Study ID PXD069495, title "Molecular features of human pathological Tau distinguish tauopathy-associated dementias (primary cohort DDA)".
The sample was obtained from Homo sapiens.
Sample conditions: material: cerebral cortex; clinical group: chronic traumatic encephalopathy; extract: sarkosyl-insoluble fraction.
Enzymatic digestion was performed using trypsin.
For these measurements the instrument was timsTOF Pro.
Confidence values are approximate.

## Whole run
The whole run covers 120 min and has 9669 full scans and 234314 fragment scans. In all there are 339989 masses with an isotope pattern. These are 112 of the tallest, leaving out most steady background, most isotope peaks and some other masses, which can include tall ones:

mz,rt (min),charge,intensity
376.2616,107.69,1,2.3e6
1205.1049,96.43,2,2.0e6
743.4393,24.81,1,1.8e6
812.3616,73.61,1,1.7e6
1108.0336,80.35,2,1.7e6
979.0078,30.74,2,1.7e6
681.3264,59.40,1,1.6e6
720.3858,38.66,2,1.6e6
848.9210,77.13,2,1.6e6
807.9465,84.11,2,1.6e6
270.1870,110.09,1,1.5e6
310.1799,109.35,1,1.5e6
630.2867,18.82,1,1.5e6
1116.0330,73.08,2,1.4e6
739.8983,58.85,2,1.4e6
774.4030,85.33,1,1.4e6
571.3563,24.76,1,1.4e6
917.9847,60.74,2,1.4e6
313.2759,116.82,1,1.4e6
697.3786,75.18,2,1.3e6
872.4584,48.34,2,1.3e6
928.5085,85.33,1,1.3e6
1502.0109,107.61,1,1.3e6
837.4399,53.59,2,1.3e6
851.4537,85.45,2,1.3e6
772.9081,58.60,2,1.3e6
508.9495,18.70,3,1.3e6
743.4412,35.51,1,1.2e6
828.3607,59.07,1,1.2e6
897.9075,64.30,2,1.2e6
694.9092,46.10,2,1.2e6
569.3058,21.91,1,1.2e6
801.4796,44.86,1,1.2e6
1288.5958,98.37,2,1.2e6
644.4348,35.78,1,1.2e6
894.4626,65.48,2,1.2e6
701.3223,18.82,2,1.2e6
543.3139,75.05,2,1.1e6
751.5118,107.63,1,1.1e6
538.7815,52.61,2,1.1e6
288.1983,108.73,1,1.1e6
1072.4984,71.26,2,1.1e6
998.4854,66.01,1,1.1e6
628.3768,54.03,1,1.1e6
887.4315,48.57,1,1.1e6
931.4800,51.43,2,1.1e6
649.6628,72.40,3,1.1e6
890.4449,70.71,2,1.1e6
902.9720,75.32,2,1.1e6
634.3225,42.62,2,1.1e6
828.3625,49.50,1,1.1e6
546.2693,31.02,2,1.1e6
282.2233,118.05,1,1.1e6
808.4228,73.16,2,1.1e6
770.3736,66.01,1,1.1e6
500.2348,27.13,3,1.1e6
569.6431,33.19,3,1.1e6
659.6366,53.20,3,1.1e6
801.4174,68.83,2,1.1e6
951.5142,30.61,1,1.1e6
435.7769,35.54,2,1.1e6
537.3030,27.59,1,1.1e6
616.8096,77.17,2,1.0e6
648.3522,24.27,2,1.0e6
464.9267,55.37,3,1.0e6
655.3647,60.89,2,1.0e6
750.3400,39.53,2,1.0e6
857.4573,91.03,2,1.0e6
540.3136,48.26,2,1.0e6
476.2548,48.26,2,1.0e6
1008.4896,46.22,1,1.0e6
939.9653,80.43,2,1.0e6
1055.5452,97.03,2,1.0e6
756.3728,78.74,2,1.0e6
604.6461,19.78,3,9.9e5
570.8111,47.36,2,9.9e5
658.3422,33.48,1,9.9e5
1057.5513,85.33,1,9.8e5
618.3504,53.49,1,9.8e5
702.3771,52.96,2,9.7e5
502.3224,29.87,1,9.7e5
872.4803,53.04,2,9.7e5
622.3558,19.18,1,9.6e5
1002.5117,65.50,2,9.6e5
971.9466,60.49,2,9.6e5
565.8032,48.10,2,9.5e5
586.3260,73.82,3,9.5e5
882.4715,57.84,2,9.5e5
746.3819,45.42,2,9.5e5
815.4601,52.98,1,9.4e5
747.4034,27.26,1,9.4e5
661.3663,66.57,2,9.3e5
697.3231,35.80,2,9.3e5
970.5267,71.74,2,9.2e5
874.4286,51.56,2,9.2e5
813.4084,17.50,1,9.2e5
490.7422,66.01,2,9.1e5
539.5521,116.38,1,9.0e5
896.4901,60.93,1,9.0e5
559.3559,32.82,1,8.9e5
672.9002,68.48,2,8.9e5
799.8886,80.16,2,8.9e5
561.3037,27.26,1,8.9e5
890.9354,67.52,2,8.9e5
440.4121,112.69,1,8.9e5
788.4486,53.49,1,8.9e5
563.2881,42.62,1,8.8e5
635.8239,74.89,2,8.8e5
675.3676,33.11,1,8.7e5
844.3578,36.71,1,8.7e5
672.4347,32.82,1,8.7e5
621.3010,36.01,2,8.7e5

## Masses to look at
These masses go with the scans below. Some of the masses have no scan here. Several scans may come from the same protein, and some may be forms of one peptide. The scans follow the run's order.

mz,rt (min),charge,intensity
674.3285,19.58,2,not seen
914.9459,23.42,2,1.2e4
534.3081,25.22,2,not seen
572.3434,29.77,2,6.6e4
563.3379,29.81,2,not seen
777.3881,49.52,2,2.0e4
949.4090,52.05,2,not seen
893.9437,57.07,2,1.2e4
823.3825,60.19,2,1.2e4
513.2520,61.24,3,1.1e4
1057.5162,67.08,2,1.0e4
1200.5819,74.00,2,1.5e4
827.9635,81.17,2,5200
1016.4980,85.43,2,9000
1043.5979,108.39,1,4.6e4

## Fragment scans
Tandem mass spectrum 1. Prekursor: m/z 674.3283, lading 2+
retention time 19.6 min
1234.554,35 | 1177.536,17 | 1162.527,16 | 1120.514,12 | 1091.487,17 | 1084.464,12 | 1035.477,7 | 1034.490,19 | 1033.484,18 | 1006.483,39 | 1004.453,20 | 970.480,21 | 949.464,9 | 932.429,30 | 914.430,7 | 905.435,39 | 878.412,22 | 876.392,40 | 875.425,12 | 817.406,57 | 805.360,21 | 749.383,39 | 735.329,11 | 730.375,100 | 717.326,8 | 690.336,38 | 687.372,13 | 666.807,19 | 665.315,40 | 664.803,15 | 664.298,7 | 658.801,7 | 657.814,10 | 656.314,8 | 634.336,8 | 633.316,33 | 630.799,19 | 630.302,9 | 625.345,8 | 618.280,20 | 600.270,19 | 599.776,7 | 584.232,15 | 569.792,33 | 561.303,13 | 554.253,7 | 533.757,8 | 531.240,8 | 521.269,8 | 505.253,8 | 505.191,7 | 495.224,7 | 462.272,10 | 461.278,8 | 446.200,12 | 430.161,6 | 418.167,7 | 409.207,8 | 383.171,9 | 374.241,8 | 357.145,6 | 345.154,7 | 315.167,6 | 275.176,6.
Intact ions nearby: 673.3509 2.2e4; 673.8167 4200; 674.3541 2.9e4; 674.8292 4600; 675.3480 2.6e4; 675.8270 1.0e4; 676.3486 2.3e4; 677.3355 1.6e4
Fragment annotation:
275.176	y3
315.167	b4
374.241	y4
409.207	y9^2+
461.278	y5
531.240	b6
600.270	b7-H2O
618.280	b7
633.316	y7
665.315	precursor-H2O^2+
730.375	y8
817.406	y9
914.430	y10-H2O
932.429	y10
1033.484	y11
1034.490	y11 isotope
1120.514	y12
1177.536	y13
1234.554	y14
Proposed peptides:
1. IGGSTDSPGDSVGAK	0.99
From: CAP-Gly domain-containing linker protein 3 (CLIP3, Q96DZ5)

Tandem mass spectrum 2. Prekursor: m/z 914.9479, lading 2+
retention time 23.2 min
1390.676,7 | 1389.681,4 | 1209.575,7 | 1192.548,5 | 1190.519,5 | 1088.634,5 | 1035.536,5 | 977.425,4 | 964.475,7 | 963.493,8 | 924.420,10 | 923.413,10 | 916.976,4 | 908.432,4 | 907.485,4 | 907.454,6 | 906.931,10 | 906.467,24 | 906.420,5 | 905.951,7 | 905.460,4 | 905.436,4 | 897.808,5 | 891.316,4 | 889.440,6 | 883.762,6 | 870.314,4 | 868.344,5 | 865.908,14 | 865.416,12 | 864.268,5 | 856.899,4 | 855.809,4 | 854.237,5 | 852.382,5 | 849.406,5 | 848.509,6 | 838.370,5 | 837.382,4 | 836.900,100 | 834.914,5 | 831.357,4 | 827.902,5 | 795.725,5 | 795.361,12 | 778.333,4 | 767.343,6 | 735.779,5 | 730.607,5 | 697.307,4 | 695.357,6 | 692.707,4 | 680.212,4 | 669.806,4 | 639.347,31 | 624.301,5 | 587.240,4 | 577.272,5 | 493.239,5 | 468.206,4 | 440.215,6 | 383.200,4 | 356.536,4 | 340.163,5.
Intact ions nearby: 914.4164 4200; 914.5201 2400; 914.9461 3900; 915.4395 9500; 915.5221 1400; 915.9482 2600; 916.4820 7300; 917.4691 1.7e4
Fragment annotation:
340.163	int. NAGP
383.200	b4
440.215	b5
493.239	int. PP(ox)GPAG
624.301	b7
639.347	y7
778.333	b9-NH3
795.361	b9
827.902	y19-H2O^2+
836.900	y19^2+
856.899	y20-NH3^2+
865.416	y20^2+
889.440	y10-NH3
905.951	precursor-H2O^2+
906.420	precursor-NH3^2+
906.467	y10
923.413	b11
924.420	b11 isotope
963.493	y11
1389.681	y16
Proposed peptides:
1. VGP(ox)P(ox)GPSGNAGPP(ox)GPP(ox)GPAGK	0.30
From: Collagen alpha-1(I) chain (COL1A1, P02452), if the peptide is right

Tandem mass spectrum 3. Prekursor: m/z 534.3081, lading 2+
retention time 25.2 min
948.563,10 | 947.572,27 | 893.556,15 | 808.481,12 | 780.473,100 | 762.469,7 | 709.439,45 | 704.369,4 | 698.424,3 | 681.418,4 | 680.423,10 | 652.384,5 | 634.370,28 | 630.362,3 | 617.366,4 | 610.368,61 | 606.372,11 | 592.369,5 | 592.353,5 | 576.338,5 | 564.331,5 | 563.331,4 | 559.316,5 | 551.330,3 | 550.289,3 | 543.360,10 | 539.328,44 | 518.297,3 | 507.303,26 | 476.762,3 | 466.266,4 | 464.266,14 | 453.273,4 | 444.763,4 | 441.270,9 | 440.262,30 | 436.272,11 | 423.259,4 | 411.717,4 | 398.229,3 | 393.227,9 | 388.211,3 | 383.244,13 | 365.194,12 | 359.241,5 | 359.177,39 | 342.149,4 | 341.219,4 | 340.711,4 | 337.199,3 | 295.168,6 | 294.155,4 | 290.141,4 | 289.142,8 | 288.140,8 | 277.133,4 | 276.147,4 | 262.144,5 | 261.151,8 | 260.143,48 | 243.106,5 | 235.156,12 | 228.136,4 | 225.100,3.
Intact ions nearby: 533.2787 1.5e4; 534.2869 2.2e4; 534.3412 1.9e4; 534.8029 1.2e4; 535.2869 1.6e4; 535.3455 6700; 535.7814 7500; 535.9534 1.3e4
Fragment annotation:
228.136	int. AVG
260.143	a2
288.140	b2
294.155	int. VGH
341.219	int. AVAV
359.177	b3
365.194	int. AVGH
383.244	y3
393.227	int. VGHV
411.717	b8^2+
440.262	y4
539.328	y5
610.368	y6
709.439	y7
780.473	y8
893.556	y9
Proposed peptides:
1. C(pam)LAVAVGHVK	0.99
From: Large ribosomal subunit protein uL1 (RPL10A, P62906)

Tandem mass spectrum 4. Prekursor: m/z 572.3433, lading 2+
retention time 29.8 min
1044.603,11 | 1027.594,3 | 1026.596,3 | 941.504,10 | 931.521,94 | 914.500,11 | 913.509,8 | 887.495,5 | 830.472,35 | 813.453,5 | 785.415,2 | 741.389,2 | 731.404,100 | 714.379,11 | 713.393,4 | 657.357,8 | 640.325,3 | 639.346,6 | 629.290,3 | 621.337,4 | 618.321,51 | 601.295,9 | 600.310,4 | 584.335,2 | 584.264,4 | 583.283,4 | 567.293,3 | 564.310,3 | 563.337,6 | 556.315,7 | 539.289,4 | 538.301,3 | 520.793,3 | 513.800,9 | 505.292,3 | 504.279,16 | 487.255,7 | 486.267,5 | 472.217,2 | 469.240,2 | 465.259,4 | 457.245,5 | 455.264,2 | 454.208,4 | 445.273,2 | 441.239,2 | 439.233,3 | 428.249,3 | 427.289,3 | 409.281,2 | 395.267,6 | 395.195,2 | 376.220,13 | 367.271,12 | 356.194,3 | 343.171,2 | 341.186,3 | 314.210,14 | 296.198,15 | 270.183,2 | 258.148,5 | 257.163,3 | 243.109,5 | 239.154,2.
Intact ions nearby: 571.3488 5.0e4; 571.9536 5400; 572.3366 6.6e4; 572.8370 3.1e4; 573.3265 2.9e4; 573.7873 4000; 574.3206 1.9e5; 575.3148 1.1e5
Fragment annotation:
243.109	int. NQ
257.163	y2-H2O
258.148	y2-NH3
296.198	b3-H2O
314.210	b3
356.194	int. INQ
376.220	y3
395.267	b4-H2O
427.289	int. LTVI
428.249	int. TVIN
455.264	int. VINQ
472.217	int. NQTQ
486.267	y4-H2O
487.255	y4-NH3
504.279	y4
513.800	y9-H2O^2+
563.337	precursor-H2O^2+
600.310	y5-H2O
601.295	y5-NH3
618.321	y5
713.393	y6-H2O
714.379	y6-NH3
731.404	y6
813.453	y7-NH3
830.472	y7
913.509	y8-H2O
914.500	y8-NH3
931.521	y8
1026.596	y9-H2O
1027.594	y9-H2O isotope
1044.603	y9
Proposed peptides:
1. VLTVINQTQK	0.99
From: Large ribosomal subunit protein uL29 (RPL35, P42766)

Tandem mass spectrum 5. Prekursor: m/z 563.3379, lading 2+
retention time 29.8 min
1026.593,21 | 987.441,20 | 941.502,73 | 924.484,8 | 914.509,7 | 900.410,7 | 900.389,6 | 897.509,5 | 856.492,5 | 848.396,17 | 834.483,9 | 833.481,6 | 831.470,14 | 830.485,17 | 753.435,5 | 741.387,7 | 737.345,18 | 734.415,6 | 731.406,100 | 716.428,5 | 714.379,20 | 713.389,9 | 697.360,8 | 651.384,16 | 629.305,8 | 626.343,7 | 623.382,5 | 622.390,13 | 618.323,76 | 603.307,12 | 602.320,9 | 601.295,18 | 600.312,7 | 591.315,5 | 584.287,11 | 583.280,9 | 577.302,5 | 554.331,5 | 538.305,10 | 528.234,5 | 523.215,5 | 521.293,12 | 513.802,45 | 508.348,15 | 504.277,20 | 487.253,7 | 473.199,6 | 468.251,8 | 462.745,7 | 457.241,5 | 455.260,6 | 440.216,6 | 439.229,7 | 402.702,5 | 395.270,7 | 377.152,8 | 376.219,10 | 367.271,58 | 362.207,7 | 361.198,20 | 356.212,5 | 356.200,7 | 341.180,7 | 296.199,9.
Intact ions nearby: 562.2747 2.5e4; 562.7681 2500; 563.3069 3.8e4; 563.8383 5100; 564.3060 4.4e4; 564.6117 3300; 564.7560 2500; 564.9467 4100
Compared with scan 4, the neutral mass is about 18.01 Da lighter. Recurring here: scan 4's y3, y4, y5, y6 and y7. Moved by the same mass: that scan's b3 to 296.199, y9 to 1026.593.
Fragment annotation:
296.199	b3
367.271	a4
376.219	y3
395.270	b4
455.260	int. VINQ
457.241	int. INQT
487.253	y4-NH3
504.277	y4
508.348	b5
513.802	y9^2+
554.331	precursor-H2O^2+
600.312	y5-H2O
601.295	y5-NH3
618.323	y5
622.390	b6
713.389	y6-H2O
714.379	y6-NH3
731.406	y6
830.485	y7
833.481	b8-H2O
834.483	b8-NH3
1026.593	y9
Proposed peptides:
1. VLT(-h2o)VINQTQK	0.85
From: Large ribosomal subunit protein uL29 (RPL35, P42766)

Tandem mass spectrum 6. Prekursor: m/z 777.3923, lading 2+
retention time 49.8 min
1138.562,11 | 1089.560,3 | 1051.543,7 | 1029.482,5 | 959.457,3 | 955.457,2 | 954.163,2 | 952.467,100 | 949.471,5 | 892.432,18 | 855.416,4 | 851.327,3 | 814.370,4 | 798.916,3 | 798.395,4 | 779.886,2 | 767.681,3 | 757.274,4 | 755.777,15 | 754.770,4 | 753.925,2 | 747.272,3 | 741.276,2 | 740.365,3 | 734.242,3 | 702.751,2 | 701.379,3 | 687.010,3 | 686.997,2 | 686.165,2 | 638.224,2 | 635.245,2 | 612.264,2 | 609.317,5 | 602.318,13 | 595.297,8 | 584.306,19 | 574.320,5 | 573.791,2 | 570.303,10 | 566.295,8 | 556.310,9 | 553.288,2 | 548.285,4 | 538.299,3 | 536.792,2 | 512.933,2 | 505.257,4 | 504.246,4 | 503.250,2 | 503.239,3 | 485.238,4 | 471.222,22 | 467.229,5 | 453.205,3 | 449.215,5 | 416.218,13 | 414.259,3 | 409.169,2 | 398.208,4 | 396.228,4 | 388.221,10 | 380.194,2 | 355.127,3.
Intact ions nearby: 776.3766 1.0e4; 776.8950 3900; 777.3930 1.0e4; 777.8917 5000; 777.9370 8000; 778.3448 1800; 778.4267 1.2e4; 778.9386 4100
Fragment annotation:
388.221	a5
398.208	b5-H2O
416.218	b5
485.238	b6-H2O
503.250	b6
570.303	y6
574.320	a7
584.306	b7-H2O
602.318	b7
798.395	y8
855.416	y9
952.467	y10
1051.543	y11
1138.562	b13
Proposed peptides:
1. STGGISVPGPMGPSGPR	0.90
From: Collagen alpha-1(I) chain (COL1A1, P02452)

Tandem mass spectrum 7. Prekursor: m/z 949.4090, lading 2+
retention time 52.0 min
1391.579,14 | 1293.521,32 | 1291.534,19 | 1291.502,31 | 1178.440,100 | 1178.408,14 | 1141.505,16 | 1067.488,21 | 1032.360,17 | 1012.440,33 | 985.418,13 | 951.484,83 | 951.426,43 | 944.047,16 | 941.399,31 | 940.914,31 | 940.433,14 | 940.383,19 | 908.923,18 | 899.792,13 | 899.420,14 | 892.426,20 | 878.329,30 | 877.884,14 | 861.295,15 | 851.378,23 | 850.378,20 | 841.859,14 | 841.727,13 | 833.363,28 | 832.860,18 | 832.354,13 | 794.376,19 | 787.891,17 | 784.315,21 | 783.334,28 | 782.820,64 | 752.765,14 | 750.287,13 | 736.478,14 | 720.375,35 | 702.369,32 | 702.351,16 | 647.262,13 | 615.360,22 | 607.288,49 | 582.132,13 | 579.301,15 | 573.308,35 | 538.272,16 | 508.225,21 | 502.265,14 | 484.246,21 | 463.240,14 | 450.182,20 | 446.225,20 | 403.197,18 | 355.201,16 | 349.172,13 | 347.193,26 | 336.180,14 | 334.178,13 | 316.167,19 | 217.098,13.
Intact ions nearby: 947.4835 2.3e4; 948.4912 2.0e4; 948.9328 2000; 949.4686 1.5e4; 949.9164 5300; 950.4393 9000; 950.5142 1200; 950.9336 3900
Fragment annotation:
217.098	b2-H2O
316.167	b3-H2O
334.178	b3
347.193	y3
508.225	b4
579.301	a5
607.288	b5
702.369	b6-H2O
720.375	b6
750.287	y6
782.820	y13^2+
832.354	y14^2+
832.860	y14^2+ isotope
833.363	y14^2+ 2nd isotope
861.295	y7-NH3
878.329	y7
892.426	b8
940.383	precursor-H2O^2+
1178.440	y10
1291.534	y11
Proposed peptides:
1. FSVC(pam)VLGDQQHC(triox)DEAK	0.85
From: Large ribosomal subunit protein uL1 (RPL10A, P62906)

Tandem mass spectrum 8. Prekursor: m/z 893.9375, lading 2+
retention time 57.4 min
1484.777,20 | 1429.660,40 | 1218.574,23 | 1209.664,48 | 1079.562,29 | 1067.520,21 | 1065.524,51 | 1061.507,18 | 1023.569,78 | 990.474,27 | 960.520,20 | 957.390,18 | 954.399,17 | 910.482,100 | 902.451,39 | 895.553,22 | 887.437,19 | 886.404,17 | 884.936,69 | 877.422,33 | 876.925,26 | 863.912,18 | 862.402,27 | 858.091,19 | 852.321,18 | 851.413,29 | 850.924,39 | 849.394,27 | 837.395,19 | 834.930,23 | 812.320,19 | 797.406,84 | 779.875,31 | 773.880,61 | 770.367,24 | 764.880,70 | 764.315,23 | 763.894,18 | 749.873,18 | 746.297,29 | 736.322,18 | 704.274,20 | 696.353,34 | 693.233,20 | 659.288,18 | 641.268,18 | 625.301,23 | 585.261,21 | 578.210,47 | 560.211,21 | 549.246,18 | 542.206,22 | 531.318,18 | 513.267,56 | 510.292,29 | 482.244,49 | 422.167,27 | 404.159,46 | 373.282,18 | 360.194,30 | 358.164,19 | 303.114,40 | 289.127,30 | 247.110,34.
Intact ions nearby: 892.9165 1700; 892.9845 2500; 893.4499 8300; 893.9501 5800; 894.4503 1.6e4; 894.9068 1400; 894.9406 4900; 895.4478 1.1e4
Fragment annotation:
303.114	b2
404.159	b3
510.292	y4
578.210	b4
696.353	y6
746.297	b6-H2O
764.315	b6
797.406	y7
884.936	precursor-H2O^2+
910.482	y8
990.474	b8
1023.569	y9
1209.664	y11
1484.777	y13
Proposed peptides:
1. C(pam)QTC(pam)SVILTGEYISK	0.99
From: Actin-binding LIM protein 3 (ABLIM3, O94929)

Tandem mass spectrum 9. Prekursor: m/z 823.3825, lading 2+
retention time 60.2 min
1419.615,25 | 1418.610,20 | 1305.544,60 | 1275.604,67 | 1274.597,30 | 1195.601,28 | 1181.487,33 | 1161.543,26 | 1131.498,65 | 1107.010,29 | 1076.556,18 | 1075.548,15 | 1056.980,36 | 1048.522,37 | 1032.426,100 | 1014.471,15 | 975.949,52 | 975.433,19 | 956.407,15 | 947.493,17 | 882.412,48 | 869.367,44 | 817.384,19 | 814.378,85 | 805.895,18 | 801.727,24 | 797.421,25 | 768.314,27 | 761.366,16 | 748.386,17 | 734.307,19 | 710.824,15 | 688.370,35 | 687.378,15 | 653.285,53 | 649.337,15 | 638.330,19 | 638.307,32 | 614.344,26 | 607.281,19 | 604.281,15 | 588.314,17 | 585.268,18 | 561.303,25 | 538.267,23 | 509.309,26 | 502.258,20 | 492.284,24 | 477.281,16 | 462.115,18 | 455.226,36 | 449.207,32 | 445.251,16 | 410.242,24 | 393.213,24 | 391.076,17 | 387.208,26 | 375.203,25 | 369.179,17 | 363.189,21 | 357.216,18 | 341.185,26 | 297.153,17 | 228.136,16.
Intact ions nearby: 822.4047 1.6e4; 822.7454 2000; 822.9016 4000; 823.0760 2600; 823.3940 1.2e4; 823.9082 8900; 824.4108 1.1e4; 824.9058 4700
Fragment annotation:
228.136	b2
387.208	int. VIC(pam)
538.267	y4
614.344	b5
653.285	y5
768.314	y6
814.378	precursor-H2O^2+
869.367	y7
1032.426	y8
1131.498	y9
1305.544	y10
1418.610	y11
1419.615	y11 isotope
Proposed peptides:
1. QVIC(pam)VYTDDFTDR	0.99
From: UPF0696 protein C11orf68 (C11orf68, Q9H3H3)

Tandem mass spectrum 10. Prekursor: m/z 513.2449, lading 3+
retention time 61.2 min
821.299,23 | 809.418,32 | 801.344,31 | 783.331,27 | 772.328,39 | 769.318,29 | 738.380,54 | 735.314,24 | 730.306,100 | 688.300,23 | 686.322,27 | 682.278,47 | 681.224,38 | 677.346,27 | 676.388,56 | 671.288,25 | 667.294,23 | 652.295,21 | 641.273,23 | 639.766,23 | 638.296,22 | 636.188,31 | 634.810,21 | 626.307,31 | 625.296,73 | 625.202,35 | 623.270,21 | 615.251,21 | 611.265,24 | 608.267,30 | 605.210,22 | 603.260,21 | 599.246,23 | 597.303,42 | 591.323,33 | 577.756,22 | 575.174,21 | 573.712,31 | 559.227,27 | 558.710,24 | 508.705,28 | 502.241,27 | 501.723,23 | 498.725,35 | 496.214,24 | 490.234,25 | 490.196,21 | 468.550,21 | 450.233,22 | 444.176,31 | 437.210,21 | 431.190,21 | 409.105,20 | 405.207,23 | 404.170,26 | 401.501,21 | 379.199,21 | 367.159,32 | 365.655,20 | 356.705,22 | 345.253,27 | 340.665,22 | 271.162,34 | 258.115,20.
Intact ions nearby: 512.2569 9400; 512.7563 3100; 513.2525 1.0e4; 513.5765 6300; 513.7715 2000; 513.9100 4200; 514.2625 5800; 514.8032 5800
Fragment annotation: nothing assigned
Proposed peptides: no confident match

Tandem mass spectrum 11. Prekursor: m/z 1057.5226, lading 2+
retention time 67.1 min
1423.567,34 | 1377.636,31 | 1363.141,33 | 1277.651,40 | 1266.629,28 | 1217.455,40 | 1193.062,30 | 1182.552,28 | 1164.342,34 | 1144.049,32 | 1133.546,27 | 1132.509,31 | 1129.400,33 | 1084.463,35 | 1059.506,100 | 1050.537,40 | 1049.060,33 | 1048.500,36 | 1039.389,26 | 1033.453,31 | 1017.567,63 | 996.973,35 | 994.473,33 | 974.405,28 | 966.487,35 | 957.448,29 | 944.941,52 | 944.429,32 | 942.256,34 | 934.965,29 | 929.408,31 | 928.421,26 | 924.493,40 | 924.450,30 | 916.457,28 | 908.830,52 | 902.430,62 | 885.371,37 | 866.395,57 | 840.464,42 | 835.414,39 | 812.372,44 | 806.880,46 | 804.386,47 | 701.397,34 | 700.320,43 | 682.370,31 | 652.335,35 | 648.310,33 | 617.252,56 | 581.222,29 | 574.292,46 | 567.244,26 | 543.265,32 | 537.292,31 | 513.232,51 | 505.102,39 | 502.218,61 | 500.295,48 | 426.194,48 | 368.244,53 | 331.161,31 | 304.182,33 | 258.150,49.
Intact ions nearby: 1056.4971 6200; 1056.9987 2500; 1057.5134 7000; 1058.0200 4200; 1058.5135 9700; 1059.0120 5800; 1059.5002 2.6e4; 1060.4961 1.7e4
Fragment annotation: nothing assigned
Proposed peptides: none found

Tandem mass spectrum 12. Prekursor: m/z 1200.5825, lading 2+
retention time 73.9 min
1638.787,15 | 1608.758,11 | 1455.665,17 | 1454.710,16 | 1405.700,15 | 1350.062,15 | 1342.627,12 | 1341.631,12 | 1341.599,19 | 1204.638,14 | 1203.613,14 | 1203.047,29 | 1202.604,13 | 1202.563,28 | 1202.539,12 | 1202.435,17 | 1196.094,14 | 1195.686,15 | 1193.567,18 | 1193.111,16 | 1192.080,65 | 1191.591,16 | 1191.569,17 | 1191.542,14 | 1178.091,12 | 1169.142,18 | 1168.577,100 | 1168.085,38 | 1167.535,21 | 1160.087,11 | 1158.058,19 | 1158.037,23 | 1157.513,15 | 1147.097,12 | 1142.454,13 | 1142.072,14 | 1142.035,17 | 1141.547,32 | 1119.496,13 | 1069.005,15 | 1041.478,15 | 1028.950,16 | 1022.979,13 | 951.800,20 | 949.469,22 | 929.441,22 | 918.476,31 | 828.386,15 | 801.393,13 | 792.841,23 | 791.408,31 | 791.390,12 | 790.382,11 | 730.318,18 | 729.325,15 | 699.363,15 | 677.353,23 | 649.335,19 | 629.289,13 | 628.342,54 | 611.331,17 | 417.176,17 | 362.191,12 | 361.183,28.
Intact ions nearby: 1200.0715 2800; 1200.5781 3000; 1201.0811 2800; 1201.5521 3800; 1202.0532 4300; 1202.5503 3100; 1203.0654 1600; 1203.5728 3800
Fragment annotation:
361.183	y3
628.342	y6
791.408	y7
929.441	b8-NH3
1168.577	precursor-CH4SO^2+
1191.569	precursor-H2O^2+
1192.080	precursor-NH3^2+
1203.613	b11
1341.599	y13
1454.710	y14
Proposed peptides:
1. K(fo)DLYANNVLSGGTTM(ox)YPGIADR	0.30
From: Actin, alpha cardiac muscle 1 (ACTC1, P68032) (or a close relative), if the peptide is right

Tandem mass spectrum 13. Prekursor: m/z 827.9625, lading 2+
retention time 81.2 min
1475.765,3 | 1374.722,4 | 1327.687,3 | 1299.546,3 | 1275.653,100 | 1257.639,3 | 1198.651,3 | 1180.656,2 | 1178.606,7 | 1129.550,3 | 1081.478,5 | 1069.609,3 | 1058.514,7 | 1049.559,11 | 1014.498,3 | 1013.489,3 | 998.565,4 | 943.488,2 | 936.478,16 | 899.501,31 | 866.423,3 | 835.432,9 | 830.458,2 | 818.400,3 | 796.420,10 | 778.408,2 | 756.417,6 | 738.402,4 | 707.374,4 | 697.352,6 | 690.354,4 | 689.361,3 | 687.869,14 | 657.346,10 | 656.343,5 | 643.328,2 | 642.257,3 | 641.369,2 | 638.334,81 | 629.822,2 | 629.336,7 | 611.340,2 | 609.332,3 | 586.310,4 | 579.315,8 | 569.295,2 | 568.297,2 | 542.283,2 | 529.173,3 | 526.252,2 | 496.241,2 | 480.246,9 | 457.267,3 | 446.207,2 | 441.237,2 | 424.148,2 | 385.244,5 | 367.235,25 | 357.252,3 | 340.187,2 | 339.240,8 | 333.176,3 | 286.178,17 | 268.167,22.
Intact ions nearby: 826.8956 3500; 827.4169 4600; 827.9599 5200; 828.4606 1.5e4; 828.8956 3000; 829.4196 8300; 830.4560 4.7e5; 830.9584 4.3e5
Fragment annotation:
339.240	y3-H2O
357.252	y3
457.267	b4
568.297	b5-H2O
586.310	b5
657.346	b6
689.361	y6
738.402	b7-H2O
756.417	b7
899.501	y8
998.565	y9
1069.609	y10
1198.651	y11
1327.687	y12
Proposed peptides:
1. TLLEEAVPLSC(pam)ALPK	0.99
From: CAP-Gly domain-containing linker protein 3 (CLIP3, Q96DZ5)

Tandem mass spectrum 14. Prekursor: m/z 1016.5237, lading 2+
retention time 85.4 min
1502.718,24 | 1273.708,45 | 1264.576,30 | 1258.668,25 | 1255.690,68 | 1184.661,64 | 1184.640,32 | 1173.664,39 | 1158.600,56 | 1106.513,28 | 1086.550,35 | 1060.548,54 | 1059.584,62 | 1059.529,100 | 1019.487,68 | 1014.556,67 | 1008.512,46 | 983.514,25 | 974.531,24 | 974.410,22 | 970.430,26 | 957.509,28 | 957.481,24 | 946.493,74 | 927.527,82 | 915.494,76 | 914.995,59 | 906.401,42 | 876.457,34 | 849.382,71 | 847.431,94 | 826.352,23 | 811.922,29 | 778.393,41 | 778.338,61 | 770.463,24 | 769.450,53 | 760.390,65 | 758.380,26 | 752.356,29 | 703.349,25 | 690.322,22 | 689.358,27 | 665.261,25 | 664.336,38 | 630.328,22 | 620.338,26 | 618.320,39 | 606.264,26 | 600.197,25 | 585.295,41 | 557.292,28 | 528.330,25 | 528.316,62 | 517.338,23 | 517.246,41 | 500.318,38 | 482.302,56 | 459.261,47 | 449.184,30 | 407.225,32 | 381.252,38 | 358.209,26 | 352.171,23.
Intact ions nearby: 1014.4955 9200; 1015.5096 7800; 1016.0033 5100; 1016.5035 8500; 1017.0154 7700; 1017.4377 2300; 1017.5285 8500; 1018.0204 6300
Fragment annotation:
557.292	a6
585.295	b6
618.320	y6
689.358	y7
760.390	y8
847.431	y9
946.493	y10
957.481	y19-NH3^2+
1059.584	y11
1086.550	b10
1255.690	y13-H2O
1273.708	y13
Proposed peptides:
1. TSDPALC(pam)TLIVSAAADSAVR	0.90
From: Elongator complex protein 2 (ELP2, Q6IA86)
Likely co-fragmented peptide: GM(ox)PFSELAGLSGTPEGLVVR/2 at m/z 1017.02, with b4 449.184, b6 665.261, b8 849.382, b9 906.401, y9 927.527, y10 1014.556, b10 1019.487, b11 1106.513, y12 1184.661

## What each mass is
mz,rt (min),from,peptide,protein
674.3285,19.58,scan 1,IGGSTDSPGDSVGAK,CLIP3
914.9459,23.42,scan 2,VGP(ox)P(ox)GPSGNAGPP(ox)GPP(ox)GPAGK (only a guess),"COL1A1, if the peptide is right"
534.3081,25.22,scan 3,C(pam)LAVAVGHVK,RPL10A
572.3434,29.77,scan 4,VLTVINQTQK,RPL35
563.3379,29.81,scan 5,VLT(-h2o)VINQTQK,RPL35
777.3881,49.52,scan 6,STGGISVPGPMGPSGPR,COL1A1
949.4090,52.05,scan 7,FSVC(pam)VLGDQQHC(triox)DEAK,RPL10A
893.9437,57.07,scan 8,C(pam)QTC(pam)SVILTGEYISK,ABLIM3
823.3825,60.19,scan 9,QVIC(pam)VYTDDFTDR,C11orf68
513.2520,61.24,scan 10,unassigned,-
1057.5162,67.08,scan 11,unassigned,-
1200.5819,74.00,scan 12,K(fo)DLYANNVLSGGTTM(ox)YPGIADR (only a guess),"ACTC1 (or a close relative), if the peptide is right"
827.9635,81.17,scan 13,TLLEEAVPLSC(pam)ALPK,CLIP3
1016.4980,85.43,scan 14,TSDPALC(pam)TLIVSAAADSAVR,ELP2
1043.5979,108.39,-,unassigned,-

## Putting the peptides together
- Scans 1 and 13: 2 peptides of CAP-Gly domain-containing linker protein 3 (CLIP3, Q96DZ5). These scans cover residues 260-274 and 485-499 of its 547 residues.
- Scans 3 and 7: 2 peptides of Large ribosomal subunit protein uL1 (RPL10A, P62906). These scans cover residues 63-78 and 164-173 of its 217 residues.